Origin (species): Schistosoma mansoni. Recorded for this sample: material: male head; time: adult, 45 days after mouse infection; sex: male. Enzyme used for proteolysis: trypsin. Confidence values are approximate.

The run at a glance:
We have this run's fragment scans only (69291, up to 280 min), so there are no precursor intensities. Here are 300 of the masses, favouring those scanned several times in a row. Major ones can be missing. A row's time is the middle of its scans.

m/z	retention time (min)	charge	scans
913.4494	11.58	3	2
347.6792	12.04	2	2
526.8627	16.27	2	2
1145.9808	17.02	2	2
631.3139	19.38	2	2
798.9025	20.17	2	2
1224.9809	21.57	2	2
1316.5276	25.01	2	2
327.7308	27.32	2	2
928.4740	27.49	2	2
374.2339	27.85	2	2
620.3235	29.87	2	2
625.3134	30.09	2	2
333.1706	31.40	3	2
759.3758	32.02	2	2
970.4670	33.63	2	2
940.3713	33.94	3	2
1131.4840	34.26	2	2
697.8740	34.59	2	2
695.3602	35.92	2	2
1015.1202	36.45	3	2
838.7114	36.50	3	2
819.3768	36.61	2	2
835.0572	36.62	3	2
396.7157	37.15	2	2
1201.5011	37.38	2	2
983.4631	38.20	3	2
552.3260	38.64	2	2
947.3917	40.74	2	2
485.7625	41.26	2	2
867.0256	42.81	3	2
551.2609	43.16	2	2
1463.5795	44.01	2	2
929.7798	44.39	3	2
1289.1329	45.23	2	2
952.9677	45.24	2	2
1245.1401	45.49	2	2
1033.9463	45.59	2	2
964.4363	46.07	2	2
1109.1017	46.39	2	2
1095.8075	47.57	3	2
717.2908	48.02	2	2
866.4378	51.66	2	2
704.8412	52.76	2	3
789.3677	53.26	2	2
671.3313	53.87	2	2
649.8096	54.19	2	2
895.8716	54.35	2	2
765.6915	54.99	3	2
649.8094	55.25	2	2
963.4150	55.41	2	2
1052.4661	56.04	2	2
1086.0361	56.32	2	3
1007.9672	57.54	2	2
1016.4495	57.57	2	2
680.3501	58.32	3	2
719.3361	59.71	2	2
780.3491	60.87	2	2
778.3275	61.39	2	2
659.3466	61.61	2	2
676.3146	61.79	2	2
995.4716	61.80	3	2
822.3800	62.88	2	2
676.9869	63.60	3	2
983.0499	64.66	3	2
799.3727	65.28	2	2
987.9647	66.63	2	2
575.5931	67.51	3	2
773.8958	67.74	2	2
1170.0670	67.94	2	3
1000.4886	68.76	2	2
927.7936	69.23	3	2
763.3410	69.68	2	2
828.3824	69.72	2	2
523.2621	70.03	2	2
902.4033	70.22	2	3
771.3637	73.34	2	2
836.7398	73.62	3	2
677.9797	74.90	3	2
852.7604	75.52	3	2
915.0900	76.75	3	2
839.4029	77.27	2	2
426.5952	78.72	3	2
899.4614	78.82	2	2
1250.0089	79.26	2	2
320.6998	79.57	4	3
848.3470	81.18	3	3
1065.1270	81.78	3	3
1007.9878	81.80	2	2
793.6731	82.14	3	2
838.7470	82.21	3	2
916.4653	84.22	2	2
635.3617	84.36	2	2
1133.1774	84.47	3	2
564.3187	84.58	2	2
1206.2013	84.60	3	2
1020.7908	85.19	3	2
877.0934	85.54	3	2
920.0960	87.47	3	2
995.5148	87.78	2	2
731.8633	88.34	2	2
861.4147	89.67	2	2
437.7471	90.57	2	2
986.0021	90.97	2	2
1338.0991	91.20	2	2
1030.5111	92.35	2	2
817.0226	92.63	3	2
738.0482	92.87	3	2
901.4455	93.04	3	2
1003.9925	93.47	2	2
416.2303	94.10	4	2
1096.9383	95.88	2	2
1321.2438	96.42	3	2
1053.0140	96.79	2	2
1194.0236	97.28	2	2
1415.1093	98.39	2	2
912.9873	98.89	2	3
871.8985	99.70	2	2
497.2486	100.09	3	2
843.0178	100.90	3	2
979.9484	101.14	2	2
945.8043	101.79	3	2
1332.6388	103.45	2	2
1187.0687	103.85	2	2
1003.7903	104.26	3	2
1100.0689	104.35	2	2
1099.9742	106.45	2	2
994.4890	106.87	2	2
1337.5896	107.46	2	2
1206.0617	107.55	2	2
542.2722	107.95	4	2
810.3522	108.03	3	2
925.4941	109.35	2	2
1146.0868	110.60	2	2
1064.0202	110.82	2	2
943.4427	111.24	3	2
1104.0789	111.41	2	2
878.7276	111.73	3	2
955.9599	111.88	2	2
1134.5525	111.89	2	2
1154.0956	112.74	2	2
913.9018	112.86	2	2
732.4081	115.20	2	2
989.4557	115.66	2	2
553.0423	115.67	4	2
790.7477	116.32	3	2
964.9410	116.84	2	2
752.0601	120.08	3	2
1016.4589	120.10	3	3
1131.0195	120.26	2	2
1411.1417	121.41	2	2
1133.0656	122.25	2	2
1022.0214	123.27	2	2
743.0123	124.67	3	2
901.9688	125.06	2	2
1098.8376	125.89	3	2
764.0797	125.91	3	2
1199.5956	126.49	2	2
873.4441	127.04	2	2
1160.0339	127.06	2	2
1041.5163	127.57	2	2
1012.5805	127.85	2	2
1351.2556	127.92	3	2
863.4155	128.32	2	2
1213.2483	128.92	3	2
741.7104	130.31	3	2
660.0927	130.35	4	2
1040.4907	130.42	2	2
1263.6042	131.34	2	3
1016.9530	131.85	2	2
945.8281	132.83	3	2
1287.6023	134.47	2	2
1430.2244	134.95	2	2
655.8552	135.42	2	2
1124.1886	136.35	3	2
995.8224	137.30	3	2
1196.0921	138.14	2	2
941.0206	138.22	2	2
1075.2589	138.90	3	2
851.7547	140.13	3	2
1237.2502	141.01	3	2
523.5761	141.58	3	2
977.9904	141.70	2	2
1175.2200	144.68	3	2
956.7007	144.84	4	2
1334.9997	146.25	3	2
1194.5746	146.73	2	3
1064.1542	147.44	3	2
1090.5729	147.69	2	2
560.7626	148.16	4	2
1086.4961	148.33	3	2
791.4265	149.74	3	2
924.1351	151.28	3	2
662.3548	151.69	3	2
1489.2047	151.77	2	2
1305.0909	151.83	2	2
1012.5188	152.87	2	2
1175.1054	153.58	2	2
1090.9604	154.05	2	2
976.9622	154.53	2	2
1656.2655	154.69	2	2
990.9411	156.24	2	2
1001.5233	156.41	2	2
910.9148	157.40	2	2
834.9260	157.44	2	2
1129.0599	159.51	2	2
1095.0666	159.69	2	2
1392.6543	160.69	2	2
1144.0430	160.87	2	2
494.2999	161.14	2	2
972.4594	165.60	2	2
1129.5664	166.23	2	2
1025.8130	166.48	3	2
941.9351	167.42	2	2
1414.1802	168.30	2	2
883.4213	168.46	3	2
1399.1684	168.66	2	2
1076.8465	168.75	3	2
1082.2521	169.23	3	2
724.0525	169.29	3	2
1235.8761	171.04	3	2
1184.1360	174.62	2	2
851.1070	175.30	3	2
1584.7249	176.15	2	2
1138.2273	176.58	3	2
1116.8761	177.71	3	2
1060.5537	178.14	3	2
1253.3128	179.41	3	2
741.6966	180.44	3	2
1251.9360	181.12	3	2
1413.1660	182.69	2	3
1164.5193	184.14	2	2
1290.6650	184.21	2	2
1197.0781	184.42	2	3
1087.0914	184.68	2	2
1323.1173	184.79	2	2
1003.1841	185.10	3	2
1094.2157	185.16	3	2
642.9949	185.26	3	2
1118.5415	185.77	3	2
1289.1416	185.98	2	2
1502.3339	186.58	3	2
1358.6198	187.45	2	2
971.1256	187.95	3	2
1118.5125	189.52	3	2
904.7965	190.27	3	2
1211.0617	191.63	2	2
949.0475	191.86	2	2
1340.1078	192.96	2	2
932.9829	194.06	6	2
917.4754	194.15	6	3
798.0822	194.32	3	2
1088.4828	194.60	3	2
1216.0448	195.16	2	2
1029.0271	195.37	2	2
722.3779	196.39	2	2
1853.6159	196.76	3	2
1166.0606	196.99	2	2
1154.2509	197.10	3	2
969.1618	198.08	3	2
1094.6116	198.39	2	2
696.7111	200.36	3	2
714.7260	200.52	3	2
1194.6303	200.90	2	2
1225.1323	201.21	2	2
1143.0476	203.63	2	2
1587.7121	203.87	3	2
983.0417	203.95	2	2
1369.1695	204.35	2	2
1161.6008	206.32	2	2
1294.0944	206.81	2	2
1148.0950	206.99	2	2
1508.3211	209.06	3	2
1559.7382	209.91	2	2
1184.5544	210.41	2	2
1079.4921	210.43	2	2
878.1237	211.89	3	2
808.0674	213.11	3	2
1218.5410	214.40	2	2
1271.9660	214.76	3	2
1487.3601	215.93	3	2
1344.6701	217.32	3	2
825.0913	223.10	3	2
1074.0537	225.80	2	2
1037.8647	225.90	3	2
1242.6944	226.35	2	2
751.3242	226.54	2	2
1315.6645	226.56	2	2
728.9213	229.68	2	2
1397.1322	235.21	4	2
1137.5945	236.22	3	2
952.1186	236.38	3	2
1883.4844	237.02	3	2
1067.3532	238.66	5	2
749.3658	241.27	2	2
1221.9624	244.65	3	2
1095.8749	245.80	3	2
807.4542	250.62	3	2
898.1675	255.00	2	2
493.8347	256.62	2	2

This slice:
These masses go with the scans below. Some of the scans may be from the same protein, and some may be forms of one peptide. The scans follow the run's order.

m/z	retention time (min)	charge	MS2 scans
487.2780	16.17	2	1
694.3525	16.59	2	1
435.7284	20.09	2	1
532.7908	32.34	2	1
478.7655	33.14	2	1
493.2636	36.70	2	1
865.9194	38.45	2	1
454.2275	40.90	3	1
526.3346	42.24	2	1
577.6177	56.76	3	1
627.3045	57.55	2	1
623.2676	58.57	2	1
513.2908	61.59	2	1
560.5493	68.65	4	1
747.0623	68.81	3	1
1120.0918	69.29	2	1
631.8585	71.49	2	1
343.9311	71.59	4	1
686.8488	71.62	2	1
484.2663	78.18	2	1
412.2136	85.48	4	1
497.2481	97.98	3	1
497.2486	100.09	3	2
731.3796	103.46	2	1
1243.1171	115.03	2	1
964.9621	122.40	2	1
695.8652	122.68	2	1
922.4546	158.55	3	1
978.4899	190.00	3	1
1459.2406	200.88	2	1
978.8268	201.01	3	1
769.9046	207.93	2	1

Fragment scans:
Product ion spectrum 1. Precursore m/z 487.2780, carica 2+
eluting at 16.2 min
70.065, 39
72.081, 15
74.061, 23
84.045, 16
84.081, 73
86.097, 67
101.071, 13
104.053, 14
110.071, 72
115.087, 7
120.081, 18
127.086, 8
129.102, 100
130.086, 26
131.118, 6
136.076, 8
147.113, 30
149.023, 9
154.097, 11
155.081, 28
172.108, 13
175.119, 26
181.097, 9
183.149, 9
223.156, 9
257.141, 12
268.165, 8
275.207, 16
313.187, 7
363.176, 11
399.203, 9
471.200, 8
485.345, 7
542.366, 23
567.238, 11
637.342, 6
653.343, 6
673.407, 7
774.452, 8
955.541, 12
Annotated peaks:
y1 147.113
y2 275.207
y4 485.345
y5 542.366
y6 673.407
y7 774.452
y1-H2O 129.102
y1-NH3 130.086
b5-H2O 471.200
a1 101.071
a2 172.108
int(GPL) 268.165
int(MGPL) 399.203
Imm-P 70.065
Imm-T 74.061
Imm-Q-NH3 84.045
Imm-K-NH3 84.081
Imm-L/I 86.097
Imm-M 104.053
Proposed peptide: QATMGPLKK
Confidence: near certain
Next best: none

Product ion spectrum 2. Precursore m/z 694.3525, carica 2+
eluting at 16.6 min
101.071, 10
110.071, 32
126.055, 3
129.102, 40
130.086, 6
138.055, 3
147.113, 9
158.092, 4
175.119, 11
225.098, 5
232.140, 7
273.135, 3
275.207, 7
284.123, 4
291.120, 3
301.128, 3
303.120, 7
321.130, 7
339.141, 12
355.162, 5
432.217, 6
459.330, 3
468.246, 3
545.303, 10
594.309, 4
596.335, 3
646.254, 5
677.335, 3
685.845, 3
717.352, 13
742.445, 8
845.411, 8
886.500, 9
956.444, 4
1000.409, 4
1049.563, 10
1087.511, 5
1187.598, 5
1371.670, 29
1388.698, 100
Annotated peaks:
y1 147.113
y2 275.207
y4 459.330
y7 742.445
y9 886.500
y10 1049.563
b3 339.141
b6 646.254
b10 1000.409
y1-H2O 129.102
y1-NH3 130.086
b3-H2O 321.130
p-NH3++ 685.845
int(PGE) 284.123
int(PGEA) 355.162
int(PGEAL) 468.246
Imm-H 110.071
Proposed peptide: NSHYGSPGEALKK
Confidence: likely
Next best: none

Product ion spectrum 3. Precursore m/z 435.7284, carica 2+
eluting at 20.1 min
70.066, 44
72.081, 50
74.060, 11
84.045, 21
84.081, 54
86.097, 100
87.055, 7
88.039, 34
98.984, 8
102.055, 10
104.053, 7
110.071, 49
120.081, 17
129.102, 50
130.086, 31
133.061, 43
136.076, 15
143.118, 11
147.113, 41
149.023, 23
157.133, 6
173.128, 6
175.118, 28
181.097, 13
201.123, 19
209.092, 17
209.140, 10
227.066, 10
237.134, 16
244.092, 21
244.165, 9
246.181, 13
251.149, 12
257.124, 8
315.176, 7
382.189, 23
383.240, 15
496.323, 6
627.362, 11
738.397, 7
Annotated peaks:
y1 147.113
y2 246.181
y3 383.240
y4 496.323
y5 627.362
b2 244.092
y1-H2O 129.102
y1-NH3 130.086
y6-NH3 738.397
b2-NH3 227.066
a1 88.039
int(HV-CO) 209.140
int(HV) 237.134
int(IH) 251.149
int(MIH) 382.189
Imm-V 72.081
Imm-Q-NH3 84.045
Imm-K-NH3 84.081
Imm-L/I 86.097
Imm-M 104.053
Imm-H 110.071
Proposed peptide: DQMIHVK
Confidence: near certain
Next best: none

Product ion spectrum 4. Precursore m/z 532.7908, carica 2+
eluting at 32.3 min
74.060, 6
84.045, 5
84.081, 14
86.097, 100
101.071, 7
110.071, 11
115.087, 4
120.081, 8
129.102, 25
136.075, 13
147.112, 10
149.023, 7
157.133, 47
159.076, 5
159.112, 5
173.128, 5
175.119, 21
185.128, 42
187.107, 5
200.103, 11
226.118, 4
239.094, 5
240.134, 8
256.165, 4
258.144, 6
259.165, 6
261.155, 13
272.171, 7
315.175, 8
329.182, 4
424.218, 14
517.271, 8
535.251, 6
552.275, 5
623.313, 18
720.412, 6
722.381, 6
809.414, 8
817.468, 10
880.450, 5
Annotated peaks:
y1 147.112
y2 261.155
y3 424.218
y4 552.275
y5 623.313
y6 722.381
y7 809.414
y8 880.450
b2 185.128
b3 256.165
y1-H2O 129.102
y4-NH3 535.251
a2 157.133
int(AS) 159.076
int(SV-CO) 159.112
int(SV) 187.107
int(AQ) 200.103
int(ASV-H2O) 240.134
int(ASV) 258.144
int(AASV) 329.182
Imm-Q-NH3 84.045
Imm-K-NH3 84.081
Imm-L/I 86.097
Imm-Q 101.071
Imm-Y 136.075
Proposed peptide: LAASVAQYNK
Confidence: near certain
Next best: none

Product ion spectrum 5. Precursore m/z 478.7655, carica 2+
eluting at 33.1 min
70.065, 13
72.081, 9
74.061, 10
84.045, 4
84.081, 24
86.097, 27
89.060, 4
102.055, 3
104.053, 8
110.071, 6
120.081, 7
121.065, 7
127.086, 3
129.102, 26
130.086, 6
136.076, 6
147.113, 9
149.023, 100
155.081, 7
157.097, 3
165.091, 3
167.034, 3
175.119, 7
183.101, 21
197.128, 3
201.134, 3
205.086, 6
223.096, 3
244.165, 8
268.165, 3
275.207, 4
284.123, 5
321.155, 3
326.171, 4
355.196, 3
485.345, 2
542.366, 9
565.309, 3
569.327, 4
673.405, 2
Compared with scan 1, this peptide measures about 17.03 Da lighter. Shared peaks include that scan's y1, y2, y4, y5 and y6.
Annotated peaks:
y1 147.113
y2 275.207
y4 485.345
y5 542.366
y6 673.405
b3 284.123
y1-H2O 129.102
y1-NH3 130.086
a1 84.045
a2 155.081
int(GPL) 268.165
Imm-P 70.065
Imm-T 74.061
Imm-K-NH3 84.081
Imm-L/I 86.097
Imm-M 104.053
Proposed peptide: [Gln->pyro-Glu]-QATMGPLKK
Confidence: near certain
Next best: none

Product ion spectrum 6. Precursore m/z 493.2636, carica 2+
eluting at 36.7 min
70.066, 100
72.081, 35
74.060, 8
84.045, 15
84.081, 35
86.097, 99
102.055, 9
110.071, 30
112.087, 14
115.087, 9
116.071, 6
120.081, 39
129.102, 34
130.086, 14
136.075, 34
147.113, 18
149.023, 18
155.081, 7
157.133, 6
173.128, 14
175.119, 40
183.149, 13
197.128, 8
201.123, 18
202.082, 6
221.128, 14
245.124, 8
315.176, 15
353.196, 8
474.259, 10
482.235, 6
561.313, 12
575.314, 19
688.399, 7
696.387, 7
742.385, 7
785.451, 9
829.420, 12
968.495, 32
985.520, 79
Annotated peaks:
y1 175.119
y4 482.235
y6 742.385
y7 829.420
b5 561.313
y2-NH3 245.124
p 985.520
Imm-L/I 86.097
Imm-R-NH3 112.087
Imm-F 120.081
Imm-Y 136.075
Proposed peptide: RSFLGYSR
Confidence: near certain
Next best: none

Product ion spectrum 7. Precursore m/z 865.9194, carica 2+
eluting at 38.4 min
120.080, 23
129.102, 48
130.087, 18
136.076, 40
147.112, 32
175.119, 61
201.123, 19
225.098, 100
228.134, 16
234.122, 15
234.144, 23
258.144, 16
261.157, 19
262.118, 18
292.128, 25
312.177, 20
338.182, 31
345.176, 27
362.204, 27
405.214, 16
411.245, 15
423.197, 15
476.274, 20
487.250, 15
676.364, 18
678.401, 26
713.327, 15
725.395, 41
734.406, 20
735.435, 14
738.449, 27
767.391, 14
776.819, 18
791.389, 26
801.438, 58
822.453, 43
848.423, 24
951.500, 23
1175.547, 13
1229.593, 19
Annotated peaks:
y1 147.112
y3 362.204
y7 676.364
y8 791.389
b2 225.098
b3 338.182
b6 713.327
y1-H2O 129.102
y1-NH3 130.087
y2-NH3 258.144
y3-NH3 345.176
y12-NH3 1229.593
Proposed peptide: SHIM[Oxidation]EVQVN[Deamidated]GGTVSQK
Confidence: very likely
Next best: none

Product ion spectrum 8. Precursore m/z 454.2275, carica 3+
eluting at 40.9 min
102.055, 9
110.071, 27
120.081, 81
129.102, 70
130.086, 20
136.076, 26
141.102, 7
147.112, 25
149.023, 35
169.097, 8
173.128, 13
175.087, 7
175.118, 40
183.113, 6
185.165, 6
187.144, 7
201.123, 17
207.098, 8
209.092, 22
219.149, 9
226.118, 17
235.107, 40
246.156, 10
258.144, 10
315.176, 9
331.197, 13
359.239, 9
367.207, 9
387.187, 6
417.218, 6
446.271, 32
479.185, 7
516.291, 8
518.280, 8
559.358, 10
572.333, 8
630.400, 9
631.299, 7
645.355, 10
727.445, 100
Annotated peaks: nothing assigned
Proposed peptide: no confident match

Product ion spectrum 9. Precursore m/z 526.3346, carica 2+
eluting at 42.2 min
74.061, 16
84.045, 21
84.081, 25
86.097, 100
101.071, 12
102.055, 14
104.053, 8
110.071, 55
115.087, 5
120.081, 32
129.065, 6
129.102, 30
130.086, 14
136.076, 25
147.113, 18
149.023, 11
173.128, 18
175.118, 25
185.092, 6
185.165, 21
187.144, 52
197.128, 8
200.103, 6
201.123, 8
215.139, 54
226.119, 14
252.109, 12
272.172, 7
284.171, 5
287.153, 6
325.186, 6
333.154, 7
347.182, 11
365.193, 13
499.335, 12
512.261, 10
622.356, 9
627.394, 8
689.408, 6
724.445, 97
Annotated peaks:
y1 175.118
y2 272.172
y4 499.335
y5 627.394
y6 724.445
b2 215.139
b2-H2O 197.128
a1 74.061
a2 187.144
int(PQ) 226.119
int(PQV) 325.186
Imm-Q-NH3 84.045
Imm-K-NH3 84.081
Imm-L/I 86.097
Imm-Q 101.071
Proposed peptide: TLIPQVKPR
Confidence: near certain
Next best: none

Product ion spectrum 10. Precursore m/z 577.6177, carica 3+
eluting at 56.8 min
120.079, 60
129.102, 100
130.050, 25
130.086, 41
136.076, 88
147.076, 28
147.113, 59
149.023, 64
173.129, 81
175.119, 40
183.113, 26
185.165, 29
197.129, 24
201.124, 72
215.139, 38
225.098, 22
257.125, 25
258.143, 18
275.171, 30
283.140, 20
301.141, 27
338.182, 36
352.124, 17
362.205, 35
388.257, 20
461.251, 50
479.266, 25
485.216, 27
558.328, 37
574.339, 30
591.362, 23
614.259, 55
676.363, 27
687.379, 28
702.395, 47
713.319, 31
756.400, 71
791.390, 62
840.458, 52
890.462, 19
Same neutral mass as scan 7, at another charge, but 18 min later. Recurring here: scan 7's b2, b3, y1, y3, y7 and y8.
Annotated peaks:
y1 147.113
y2 275.171
y3 362.205
y7 676.363
y8 791.390
y9 890.462
b2 225.098
b3 338.182
b4 485.216
b5 614.259
y1-H2O 129.102
y1-NH3 130.086
y2-NH3 258.143
Proposed peptide: SHIM[Oxidation]EVQVN[Deamidated]GGTVSQK
Confidence: near certain
Next best: none

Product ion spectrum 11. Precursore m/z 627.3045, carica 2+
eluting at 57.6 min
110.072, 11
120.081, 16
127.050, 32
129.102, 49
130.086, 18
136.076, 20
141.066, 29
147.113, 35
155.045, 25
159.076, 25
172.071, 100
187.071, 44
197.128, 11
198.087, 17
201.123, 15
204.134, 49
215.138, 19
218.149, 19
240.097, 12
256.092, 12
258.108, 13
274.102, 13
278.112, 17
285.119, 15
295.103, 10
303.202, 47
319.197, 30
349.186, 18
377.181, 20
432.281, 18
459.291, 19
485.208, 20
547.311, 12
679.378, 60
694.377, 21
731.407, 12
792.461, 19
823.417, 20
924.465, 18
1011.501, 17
Annotated peaks:
y1 147.113
y2 218.149
y3 319.197
y4 432.281
y5 547.311
y6 694.377
y7 823.417
y8 924.465
y9 1011.501
b2 172.071
y1-H2O 129.102
y1-NH3 130.086
y2-NH3 201.123
b2-NH3 155.045
Imm-F 120.081
Proposed peptide: GNASTEFDLTAK
Confidence: near certain
Next best: none

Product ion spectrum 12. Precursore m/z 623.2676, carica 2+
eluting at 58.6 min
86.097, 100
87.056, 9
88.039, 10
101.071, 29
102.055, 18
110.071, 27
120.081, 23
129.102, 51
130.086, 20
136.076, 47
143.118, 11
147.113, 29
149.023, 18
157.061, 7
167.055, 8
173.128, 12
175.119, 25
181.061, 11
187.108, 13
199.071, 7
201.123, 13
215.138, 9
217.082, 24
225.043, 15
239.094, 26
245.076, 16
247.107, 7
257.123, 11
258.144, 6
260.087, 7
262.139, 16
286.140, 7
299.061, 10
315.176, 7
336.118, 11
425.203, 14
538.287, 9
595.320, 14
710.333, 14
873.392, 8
Annotated peaks:
y1 147.113
y2 262.139
y3 425.203
y4 538.287
y6 710.333
y7 873.392
b2 245.076
y1-H2O 129.102
y1-NH3 130.086
a1 88.039
a2 217.082
int(GDL) 286.140
int(YGD) 336.118
Imm-L/I 86.097
Imm-Q 101.071
Imm-E 102.055
Imm-Y 136.076
Proposed peptide: DEQYGDLYDK
Confidence: near certain
Next best: none

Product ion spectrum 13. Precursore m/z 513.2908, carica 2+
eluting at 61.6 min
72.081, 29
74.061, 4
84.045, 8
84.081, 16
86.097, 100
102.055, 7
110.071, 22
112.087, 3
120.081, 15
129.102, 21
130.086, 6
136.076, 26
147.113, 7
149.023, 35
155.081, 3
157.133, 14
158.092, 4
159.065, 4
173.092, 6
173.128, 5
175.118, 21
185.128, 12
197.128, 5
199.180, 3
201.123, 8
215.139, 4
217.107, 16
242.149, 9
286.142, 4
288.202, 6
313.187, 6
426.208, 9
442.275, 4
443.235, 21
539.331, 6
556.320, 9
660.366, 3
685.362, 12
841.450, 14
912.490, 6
Annotated peaks:
y1 175.118
y4 443.235
y5 556.320
y6 685.362
y8 841.450
y9 912.490
b2 185.128
b3 242.149
y1-NH3 158.092
y4-NH3 426.208
a2 157.133
int(PG) 155.081
Imm-V 72.081
Imm-E-H2O 84.045
Imm-L/I 86.097
Imm-E 102.055
Imm-R-NH3 112.087
Proposed peptide: IAGVEIPGNR
Confidence: near certain
Next best: none

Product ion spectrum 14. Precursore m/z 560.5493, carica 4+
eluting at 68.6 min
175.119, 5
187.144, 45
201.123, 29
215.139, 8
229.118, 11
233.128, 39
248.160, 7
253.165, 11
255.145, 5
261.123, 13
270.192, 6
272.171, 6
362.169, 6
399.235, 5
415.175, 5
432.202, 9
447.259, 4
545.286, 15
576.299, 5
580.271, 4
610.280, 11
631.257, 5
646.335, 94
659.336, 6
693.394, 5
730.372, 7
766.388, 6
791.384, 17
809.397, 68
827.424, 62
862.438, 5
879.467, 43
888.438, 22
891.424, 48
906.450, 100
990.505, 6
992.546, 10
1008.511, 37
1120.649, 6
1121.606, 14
Annotated peaks:
y2 248.160
y4 447.259
y5 576.299
y6++ 362.169
y8 891.424
b2 229.118
b9 992.546
y6-CH4SO 659.336
y7-CH4SO 730.372
y8-CH4SO 827.424
y16-H2O++ 862.438
b10-H2O++ 545.286
a2 201.123
Proposed peptide: VELRPPTQADLKPAM[Oxidation]EQATK
Confidence: very likely
Next best: none

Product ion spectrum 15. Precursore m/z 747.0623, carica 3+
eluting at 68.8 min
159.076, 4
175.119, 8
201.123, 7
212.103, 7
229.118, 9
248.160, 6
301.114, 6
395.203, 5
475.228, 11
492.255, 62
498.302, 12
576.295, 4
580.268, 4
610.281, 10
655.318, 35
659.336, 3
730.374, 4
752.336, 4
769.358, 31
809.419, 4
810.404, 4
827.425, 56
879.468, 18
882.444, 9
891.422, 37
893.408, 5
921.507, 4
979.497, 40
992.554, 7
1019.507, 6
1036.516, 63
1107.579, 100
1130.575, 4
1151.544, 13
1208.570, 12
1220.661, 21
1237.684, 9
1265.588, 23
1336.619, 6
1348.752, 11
The same neutral mass as scan 14, in a different charge state and at about the same time. The peaks in common include that scan's b2, b9, y2, y5 and y8.
Annotated peaks:
y2 248.160
y5 576.295
y8 891.422
y9 1019.507
b2 229.118
b4 498.302
b8 921.507
b9 992.554
b10 1107.579
b11 1220.661
b12 1348.752
y6-CH4SO 659.336
y7-CH4SO 730.374
y8-CH4SO 827.425
a2 201.123
int(PPTQAD) 610.281
Proposed peptide: VELRPPTQADLKPAM[Oxidation]EQATK
Confidence: very likely
Next best: none
Another precursor seems to contribute: ASAGGDGPLNYPGYR/2 at m/z 747.85, with b2 159.076, y1 175.119, y3 395.203, y4 492.255, y5 655.318, y6 769.358, y7 882.444, y8 979.497, y9 1036.516, y10 1151.544, y11 1208.570, y12 1265.588, y13 1336.619

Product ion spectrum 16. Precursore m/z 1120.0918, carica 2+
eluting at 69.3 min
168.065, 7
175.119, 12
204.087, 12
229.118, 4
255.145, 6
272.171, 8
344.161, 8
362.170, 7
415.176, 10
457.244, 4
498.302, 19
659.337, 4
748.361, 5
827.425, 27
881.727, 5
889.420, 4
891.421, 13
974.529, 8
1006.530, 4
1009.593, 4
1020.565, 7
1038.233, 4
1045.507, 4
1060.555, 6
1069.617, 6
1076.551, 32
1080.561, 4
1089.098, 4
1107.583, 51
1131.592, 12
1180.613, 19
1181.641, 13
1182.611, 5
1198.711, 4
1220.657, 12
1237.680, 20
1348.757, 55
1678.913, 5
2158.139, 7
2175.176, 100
The same neutral mass as scan 15, at another charge and at about the same time. Recurring here: that scan's b2, b4, b10, b11, b12 and y8.
Annotated peaks:
y8 891.421
b2 229.118
b4 498.302
b10 1107.583
b11 1220.657
b12 1348.757
y6-CH4SO 659.337
y8-CH4SO 827.425
Proposed peptide: VELRPPTQADLKPAM[Oxidation]EQATK
Confidence: very likely
Next best: none

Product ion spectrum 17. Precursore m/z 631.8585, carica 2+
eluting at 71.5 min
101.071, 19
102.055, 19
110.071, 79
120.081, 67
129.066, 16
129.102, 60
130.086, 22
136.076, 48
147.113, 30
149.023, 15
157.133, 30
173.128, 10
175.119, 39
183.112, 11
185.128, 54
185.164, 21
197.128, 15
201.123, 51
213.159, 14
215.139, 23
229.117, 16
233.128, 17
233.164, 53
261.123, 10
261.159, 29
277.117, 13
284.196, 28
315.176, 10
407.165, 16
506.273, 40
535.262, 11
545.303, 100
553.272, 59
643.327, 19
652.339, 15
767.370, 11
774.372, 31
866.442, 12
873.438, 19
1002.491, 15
Annotated peaks:
y1 147.113
y5 553.272
y6 652.339
y7 767.370
y8 866.442
b2 185.128
b3 284.196
y1-H2O 129.102
y1-NH3 130.086
y5-H2O 535.262
a2 157.133
int(PGHD) 407.165
Imm-H 110.071
Proposed peptide: ALVLVDVPGHDK
Confidence: near certain
Next best: none

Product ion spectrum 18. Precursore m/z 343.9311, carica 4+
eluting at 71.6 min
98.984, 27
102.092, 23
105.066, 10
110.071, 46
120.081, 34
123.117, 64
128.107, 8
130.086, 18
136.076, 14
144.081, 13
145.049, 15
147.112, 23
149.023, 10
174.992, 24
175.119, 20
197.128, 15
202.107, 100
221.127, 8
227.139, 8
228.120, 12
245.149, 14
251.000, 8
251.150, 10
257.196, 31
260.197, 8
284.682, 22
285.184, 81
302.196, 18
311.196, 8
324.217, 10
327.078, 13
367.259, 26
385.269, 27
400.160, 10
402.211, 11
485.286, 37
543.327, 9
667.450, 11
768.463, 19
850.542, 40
Annotated peaks:
y1 147.112
y2 260.197
y1-NH3 130.086
Imm-H 110.071
Imm-F 120.081
Proposed peptide: SQLTFHFDHLK
Confidence: toss-up
Next best: none

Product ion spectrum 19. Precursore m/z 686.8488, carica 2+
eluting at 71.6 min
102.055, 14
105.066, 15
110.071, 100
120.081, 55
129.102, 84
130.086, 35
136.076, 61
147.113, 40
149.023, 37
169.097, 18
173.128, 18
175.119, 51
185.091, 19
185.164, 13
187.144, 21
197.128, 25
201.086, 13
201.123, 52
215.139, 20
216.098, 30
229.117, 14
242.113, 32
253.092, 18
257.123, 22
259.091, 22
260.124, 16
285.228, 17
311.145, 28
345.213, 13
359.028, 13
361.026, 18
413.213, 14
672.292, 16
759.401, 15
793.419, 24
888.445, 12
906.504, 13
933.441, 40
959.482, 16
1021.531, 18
Annotated peaks:
y1 147.113
b2 216.098
y1-H2O 129.102
y1-NH3 130.086
Imm-H 110.071
Imm-F 120.081
Proposed peptide: SQLTFHFDHLK
Confidence: toss-up
Next best: none

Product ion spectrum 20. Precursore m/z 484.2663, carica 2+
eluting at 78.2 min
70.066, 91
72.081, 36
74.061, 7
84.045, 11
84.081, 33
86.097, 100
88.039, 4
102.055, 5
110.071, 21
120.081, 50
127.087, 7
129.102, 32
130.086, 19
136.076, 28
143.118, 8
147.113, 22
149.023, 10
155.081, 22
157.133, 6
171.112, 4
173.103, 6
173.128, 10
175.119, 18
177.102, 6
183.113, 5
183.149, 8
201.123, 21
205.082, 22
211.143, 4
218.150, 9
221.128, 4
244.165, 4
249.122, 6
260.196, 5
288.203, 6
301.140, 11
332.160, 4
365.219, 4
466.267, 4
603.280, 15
Annotated peaks:
y1 147.113
y2 218.150
y3 365.219
y4 466.267
b2 155.081
y1-H2O 129.102
y1-NH3 130.086
y2-NH3 201.123
a2 127.087
int(TF-CO) 221.128
int(TF) 249.122
Imm-P 70.066
Imm-V 72.081
Imm-T 74.061
Imm-K-NH3 84.081
Imm-F 120.081
Proposed peptide: PGVTFTFAK
Confidence: near certain
Next best: none

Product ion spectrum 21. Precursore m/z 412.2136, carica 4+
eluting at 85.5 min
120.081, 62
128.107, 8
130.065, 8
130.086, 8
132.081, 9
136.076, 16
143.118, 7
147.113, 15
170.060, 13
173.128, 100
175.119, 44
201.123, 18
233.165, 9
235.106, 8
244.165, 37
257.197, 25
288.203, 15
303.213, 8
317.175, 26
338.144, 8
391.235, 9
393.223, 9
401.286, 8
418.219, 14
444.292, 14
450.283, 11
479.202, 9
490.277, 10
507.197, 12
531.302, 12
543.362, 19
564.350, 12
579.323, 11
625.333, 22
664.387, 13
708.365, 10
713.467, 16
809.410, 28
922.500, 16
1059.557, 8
Annotated peaks:
y1 175.119
y2 303.213
y3 450.283
y4 579.323
y5 708.365
y6 809.410
y7 922.500
y8 1059.557
b2 201.123
a2 173.128
int(AEH) 338.144
Imm-F 120.081
Proposed peptide: TVWAEHLTEEFKR
Confidence: near certain
Next best: none

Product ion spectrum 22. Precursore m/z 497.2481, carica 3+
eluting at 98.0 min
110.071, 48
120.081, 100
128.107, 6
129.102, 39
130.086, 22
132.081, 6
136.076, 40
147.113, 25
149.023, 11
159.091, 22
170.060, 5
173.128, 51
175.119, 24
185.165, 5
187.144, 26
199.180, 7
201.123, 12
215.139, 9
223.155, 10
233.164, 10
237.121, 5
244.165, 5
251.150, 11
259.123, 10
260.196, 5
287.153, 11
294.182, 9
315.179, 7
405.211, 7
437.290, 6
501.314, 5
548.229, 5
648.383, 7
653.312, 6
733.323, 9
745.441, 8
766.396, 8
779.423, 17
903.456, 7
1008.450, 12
Relative to scan 21, the neutral mass is about 156.10 Da lighter. The peaks in common include that scan's b2. Moved by the same mass: scan 21's y2 to 147.113 (y1 here), y3 to 294.182 (y2 here), y6 to 653.312 (y5 here), y7 to 766.396 (y6 here), y8 to 903.456 (y7 here).
Annotated peaks:
y1 147.113
y2 294.182
y5 653.312
y6 766.396
y7 903.456
b2 201.123
y1-H2O 129.102
y1-NH3 130.086
y3-H2O 405.211
a2 173.128
int(LT-CO) 187.144
int(LT) 215.139
int(HL-CO) 223.155
int(HL) 251.150
Imm-H 110.071
Imm-F 120.081
Imm-W 159.091
Proposed peptide: TVWAEHLTEEFK
Confidence: near certain
Next best: none

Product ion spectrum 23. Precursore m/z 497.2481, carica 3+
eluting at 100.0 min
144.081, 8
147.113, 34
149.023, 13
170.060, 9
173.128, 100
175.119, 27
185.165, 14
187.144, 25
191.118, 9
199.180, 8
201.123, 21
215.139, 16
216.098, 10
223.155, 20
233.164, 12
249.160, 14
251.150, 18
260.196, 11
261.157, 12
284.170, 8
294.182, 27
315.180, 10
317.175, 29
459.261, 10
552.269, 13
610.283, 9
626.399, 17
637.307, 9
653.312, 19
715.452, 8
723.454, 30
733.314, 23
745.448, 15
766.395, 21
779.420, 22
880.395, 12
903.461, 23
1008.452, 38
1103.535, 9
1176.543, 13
The same precursor as scan 22, but 2 min later. The peaks in common include scan 22's b2, y1, y2, y5, y6 and y7.
Annotated peaks:
y1 147.113
y2 294.182
y4 552.269
y5 653.312
y6 766.395
y7 903.461
y9 1103.535
b2 201.123
a2 173.128
Proposed peptide: TVWAEHLTEEFK
Confidence: near certain
Next best: none

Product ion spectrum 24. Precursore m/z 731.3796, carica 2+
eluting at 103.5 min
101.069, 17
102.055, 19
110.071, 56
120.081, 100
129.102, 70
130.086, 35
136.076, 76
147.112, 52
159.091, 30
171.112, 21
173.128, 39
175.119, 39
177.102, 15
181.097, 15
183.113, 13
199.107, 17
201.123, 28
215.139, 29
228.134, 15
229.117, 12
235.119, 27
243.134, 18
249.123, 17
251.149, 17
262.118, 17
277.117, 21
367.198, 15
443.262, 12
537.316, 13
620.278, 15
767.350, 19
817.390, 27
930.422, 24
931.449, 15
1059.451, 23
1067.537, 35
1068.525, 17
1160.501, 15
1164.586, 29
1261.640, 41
Annotated peaks:
y1 147.112
y3 367.198
y7 817.390
y9 1067.537
y10 1164.586
y11 1261.640
b2 201.123
y1-H2O 129.102
y1-NH3 130.086
b2-H2O 183.113
a2 173.128
int(LT) 215.139
int(PH) 235.119
int(HL) 251.149
Imm-H 110.071
Imm-F 120.081
Imm-Y 136.076
Proposed peptide: SLPPHLTAFMGYK
Confidence: near certain
Next best: none
Another precursor seems to contribute: GFPTEYFC[Carbamidomethyl]TSPR/2 at m/z 731.33, with y1 175.119, y5 620.278, y6 767.350, y8 1059.451, y9 1160.501

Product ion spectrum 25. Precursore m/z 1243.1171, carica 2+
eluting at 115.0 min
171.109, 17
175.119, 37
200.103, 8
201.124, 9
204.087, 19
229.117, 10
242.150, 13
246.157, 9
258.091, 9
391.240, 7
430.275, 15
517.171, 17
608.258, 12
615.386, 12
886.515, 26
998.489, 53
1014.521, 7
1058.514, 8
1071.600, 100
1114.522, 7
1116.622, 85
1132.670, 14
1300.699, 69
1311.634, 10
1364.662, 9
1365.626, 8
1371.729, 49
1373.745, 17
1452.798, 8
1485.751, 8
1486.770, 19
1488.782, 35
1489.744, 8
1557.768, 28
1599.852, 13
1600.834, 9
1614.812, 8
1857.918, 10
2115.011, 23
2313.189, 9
Annotated peaks:
y1 175.119
y2 246.157
y4 430.275
y9 886.515
y14 1300.699
y15 1371.729
y16 1485.751
y20 1857.918
y22 2115.011
b2 171.109
b3 242.150
int(PC[Carbamidomethyl]GSD) 517.171
Proposed peptide: GIAQPC[Carbamidomethyl]GSDLNAGGNSVNASAIALAR with an M+1 precursor
Confidence: toss-up
Next best: GIAQPC[Carbamidomethyl]GSDLN[Deamidated]AGGNSVNASAIALAR (long shot)
The extra dalton could be deamidation or an isotope peak.

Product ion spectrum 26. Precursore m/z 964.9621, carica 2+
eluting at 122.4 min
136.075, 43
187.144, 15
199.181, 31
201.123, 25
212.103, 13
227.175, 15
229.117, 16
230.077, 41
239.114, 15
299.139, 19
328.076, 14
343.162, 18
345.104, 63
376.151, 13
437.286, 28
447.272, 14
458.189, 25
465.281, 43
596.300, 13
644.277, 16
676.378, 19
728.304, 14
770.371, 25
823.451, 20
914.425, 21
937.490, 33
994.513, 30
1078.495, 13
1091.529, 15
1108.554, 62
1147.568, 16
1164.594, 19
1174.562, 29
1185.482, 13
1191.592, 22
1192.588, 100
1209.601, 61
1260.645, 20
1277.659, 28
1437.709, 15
Annotated peaks: nothing assigned
Proposed peptide: unknown

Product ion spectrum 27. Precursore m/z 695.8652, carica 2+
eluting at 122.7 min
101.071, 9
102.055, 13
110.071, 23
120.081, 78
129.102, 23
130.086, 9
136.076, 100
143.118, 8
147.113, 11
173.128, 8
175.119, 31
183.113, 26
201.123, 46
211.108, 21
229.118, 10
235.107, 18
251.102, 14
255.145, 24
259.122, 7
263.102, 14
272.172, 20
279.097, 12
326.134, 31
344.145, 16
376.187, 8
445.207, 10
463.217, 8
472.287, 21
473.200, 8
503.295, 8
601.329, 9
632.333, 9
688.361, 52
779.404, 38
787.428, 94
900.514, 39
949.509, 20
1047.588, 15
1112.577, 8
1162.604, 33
Annotated peaks:
y1 175.119
y2 272.172
y4 472.287
y5 601.329
y6 688.361
y7 787.428
y8 900.514
y9 1047.588
y10 1162.604
b2 229.118
b3 344.145
y2-NH3 255.145
b2-H2O 211.108
b3-H2O 326.134
b4-H2O 473.200
a1 102.055
a2 201.123
int(DF-CO) 235.107
int(DF) 263.102
int(DFI) 376.187
Imm-F 120.081
Proposed peptide: EVDFIVSESLPR
Confidence: near certain
Next best: none
Another precursor seems to contribute: YDYGIFEQSIR/2 at m/z 695.84, with b2 279.097, y4 503.295, y5 632.333, y6 779.404, y8 949.509, y9 1112.577

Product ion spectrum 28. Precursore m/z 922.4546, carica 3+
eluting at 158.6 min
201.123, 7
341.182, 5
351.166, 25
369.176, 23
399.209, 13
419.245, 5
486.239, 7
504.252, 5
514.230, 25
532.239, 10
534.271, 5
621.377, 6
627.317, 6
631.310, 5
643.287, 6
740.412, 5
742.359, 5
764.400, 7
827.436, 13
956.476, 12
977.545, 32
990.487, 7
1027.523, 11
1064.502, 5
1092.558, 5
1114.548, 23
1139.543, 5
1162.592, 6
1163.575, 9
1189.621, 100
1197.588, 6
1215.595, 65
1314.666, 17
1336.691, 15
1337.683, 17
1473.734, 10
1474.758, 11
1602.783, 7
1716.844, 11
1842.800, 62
Annotated peaks:
y5 621.377
y9 977.545
y10 1092.558
y11 1189.621
y12 1336.691
y13 1473.734
y14 1602.783
y15 1716.844
b11 1163.575
y12 M+1 1337.683
Proposed peptide: ALEDSATVYVNEHFPDGAVEVYALR
Confidence: very likely
Next best: none

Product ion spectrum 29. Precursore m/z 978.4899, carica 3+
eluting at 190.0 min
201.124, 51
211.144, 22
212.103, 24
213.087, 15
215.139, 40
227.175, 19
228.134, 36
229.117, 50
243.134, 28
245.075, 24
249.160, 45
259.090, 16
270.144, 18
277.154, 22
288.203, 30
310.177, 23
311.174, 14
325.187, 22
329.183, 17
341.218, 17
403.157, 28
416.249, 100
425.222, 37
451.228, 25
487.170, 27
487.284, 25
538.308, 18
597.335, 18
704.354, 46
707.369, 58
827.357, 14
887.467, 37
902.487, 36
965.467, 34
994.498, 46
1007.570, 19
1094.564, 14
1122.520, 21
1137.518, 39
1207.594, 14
Annotated peaks:
y4 416.249
y5 487.284
y7 707.369
y10 994.498
b2 229.117
b3-H2O 310.177
a2 201.124
int(APT) 270.144
int(PPMV) 425.222
Proposed peptide: EVVEPVTIM[Oxidation]EC[Carbamidomethyl]PPMVIVGMVGYAPTAK
Confidence: long shot
Next best: EVVEPVTIMEC[Carbamidomethyl]PPM[Oxidation]VIVGMVGYAPTAK (long shot)
Localization is not certain.

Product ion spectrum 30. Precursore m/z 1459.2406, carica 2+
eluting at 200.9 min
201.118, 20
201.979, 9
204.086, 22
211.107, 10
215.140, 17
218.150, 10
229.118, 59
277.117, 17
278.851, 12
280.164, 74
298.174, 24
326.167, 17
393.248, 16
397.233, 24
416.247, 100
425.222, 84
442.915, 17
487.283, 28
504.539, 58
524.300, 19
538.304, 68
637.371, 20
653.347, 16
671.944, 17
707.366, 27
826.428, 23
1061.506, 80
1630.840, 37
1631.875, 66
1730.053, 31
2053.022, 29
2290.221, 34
Annotated peaks:
y2 218.150
y4 416.247
y5 487.283
y7 707.366
y16 1630.840
b2 229.118
b6 653.347
b2-H2O 211.107
a2 201.118
int(PVT-H2O) 280.164
int(PVT) 298.174
int(VEP) 326.167
int(PPMV) 425.222
int(PPMVI) 538.304
int(PPMVIV) 637.371
Proposed peptide: EVVEPVTIMEC[Carbamidomethyl]PPMVIVGMVGYAPTAK
Confidence: very likely
Next best: none

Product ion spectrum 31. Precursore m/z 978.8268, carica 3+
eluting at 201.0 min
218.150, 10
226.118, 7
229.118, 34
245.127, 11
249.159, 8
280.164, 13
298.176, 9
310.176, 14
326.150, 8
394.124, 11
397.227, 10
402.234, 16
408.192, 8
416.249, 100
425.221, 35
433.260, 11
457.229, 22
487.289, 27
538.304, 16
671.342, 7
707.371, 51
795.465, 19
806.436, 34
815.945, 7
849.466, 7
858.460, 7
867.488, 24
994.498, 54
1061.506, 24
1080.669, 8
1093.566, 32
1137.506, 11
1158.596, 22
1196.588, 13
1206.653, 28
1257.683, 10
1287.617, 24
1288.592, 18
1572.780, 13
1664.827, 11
Annotated peaks:
y2 218.150
y4 416.249
y5 487.289
y7 707.371
y8 806.436
y10 994.498
y11 1093.566
y12 1206.653
y16++ 815.945
b2 229.118
b4 457.229
b8 867.488
b3-H2O 310.176
b8-H2O 849.466
int(PVT-H2O) 280.164
int(PVT) 298.176
int(PPM) 326.150
int(PPMV) 425.221
int(PPMVI) 538.304
Proposed peptide: EVVEPVTIM[Oxidation]EC[Carbamidomethyl]PPMVIVGMVGYAPTAK with an M+1 precursor
Confidence: likely
Next best: EVVEPVTIMEC[Carbamidomethyl]PPM[Oxidation]VIVGMVGYAPTAK with an M+1 precursor (long shot)
Localization is not certain.

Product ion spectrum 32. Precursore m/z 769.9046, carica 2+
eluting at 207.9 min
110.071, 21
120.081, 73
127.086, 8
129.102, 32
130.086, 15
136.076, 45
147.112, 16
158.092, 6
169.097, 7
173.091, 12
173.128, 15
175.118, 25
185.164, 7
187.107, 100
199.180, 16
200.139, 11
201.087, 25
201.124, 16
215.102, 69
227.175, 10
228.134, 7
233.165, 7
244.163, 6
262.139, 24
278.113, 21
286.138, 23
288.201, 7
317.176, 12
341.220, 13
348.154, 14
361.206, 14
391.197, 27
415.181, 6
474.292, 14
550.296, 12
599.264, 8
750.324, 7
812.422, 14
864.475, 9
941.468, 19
Annotated peaks:
y1 147.112
y2 262.139
y3 361.206
y4 474.292
y7 864.475
b2 215.102
b3 286.138
b4 415.181
y1-H2O 129.102
y1-NH3 130.086
a2 187.107
int(AE-CO) 173.091
int(IL-CO) 199.180
int(NI-CO) 200.139
int(AE) 201.087
int(IL) 227.175
int(NI) 228.134
int(YN) 278.113
int(NIL) 341.220
int(AEF) 348.154
int(LYN) 391.197
Imm-F 120.081
Imm-Y 136.076
Proposed peptide: DVAEFLYNILVDK
Confidence: near certain
Next best: none

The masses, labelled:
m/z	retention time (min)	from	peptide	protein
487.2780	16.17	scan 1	QATMGPLKK	Putative 60s ribosomal protein L3 (A0A3Q0KFH7)
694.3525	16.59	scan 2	NSHYGSPGEALKK (uncertain)	-
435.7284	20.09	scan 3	DQMIHVK	F-actin-capping protein subunit alpha (G4LVU9)
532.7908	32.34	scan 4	LAASVAQYNK	F-actin-capping protein subunit alpha (G4LVU9)
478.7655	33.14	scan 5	[Gln->pyro-Glu]-QATMGPLKK	Putative 60s ribosomal protein L3 (A0A3Q0KFH7)
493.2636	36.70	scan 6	RSFLGYSR	ATP synthase subunit g (G4V9I3)
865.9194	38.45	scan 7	SHIM[Oxidation]EVQVN[Deamidated]GGTVSQK	Putative 60s ribosomal protein L3 (A0A3Q0KFH7)
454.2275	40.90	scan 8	unassigned	-
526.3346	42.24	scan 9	TLIPQVKPR	Putative 60s ribosomal protein L3 (A0A3Q0KFH7)
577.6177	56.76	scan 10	SHIM[Oxidation]EVQVN[Deamidated]GGTVSQK	Putative 60s ribosomal protein L3 (A0A3Q0KFH7)
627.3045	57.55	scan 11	GNASTEFDLTAK	Putative 60s ribosomal protein L3 (A0A3Q0KFH7)
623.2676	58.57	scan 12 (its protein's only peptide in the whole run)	DEQYGDLYDK	Putative nucleolar protein family A member (G4V8R9) (rests on one peptide)
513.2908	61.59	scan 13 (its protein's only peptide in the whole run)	IAGVEIPGNR	Putative cyclin (G4V5I6) (rests on one peptide)
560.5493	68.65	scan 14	VELRPPTQADLKPAM[Oxidation]EQATK	ATP synthase subunit g (G4V9I3)
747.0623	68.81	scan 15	VELRPPTQADLKPAM[Oxidation]EQATK	ATP synthase subunit g (G4V9I3)
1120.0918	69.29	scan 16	VELRPPTQADLKPAM[Oxidation]EQATK	ATP synthase subunit g (G4V9I3)
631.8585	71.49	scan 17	ALVLVDVPGHDK	ADP-ribosylation factor-related protein 1 (A0A5K4EA31)
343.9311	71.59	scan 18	SQLTFHFDHLK (uncertain)	F-actin-capping protein subunit alpha (G4LVU9), if the peptide is right
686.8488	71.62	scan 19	SQLTFHFDHLK (only a guess)	F-actin-capping protein subunit alpha (G4LVU9), if the peptide is right
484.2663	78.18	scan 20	PGVTFTFAK	ADP-ribosylation factor-related protein 1 (A0A5K4EA31)
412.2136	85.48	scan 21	TVWAEHLTEEFKR	Putative 60s ribosomal protein L3 (A0A3Q0KFH7)
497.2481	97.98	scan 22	TVWAEHLTEEFK	Putative 60s ribosomal protein L3 (A0A3Q0KFH7)
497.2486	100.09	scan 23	TVWAEHLTEEFK	Putative 60s ribosomal protein L3 (A0A3Q0KFH7)
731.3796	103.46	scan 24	SLPPHLTAFMGYK	Putative 60s ribosomal protein L3 (A0A3Q0KFH7)
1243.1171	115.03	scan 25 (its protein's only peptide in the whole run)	GIAQPC[Carbamidomethyl]GSDLNAGGNSVNASAIALAR with an M+1 precursor (uncertain)	Putative cyclin (G4V5I6) (rests on one peptide)
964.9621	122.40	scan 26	unassigned	-
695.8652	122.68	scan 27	EVDFIVSESLPR	F-actin-capping protein subunit alpha (G4LVU9)
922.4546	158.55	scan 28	ALEDSATVYVNEHFPDGAVEVYALR	F-actin-capping protein subunit alpha (G4LVU9)
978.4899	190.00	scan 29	EVVEPVTIM[Oxidation]EC[Carbamidomethyl]PPMVIVGMVGYAPTAK (only a guess)	Putative 60s ribosomal protein L3 (A0A3Q0KFH7), if the peptide is right
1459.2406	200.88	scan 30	EVVEPVTIMEC[Carbamidomethyl]PPMVIVGMVGYAPTAK	Putative 60s ribosomal protein L3 (A0A3Q0KFH7)
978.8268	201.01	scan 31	EVVEPVTIM[Oxidation]EC[Carbamidomethyl]PPMVIVGMVGYAPTAK with an M+1 precursor (site uncertain)	Putative 60s ribosomal protein L3 (A0A3Q0KFH7)
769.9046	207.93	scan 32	DVAEFLYNILVDK	ADP-ribosylation factor-related protein 1 (A0A5K4EA31)

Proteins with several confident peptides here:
- Scans 1, 5, 7, 9, 10, 11, 21, 22, 23, 24, 30 and 31: 8 peptides of Putative 60s ribosomal protein L3 (A0A3Q0KFH7). These scans cover residues 38-50, 71-97, 104-116, 178-193, 317-328, 366-374 and 402-410 of its 419 residues. Scan 29 may belong here too.
- Scans 3, 4, 27 and 28: 4 peptides of F-actin-capping protein subunit alpha (G4LVU9). These scans cover residues 48-64, 127-151 and 217-228 of its 295 residues. Scans 18 and 19 may belong here too.
- Scans 6, 14, 15 and 16: 2 peptides of ATP synthase subunit g (G4V9I3). These scans cover residues 36-55 and 96-103 of its 112 residues.
- Scans 13 and 25: 2 peptides of Putative cyclin (G4V5I6). These scans cover residues 205-230 and 267-276 of its 324 residues.
- Scans 17, 20 and 32: 3 peptides of ADP-ribosylation factor-related protein 1 (A0A5K4EA31). These scans cover residues 75-86, 117-129 and 189-197 of its 223 residues.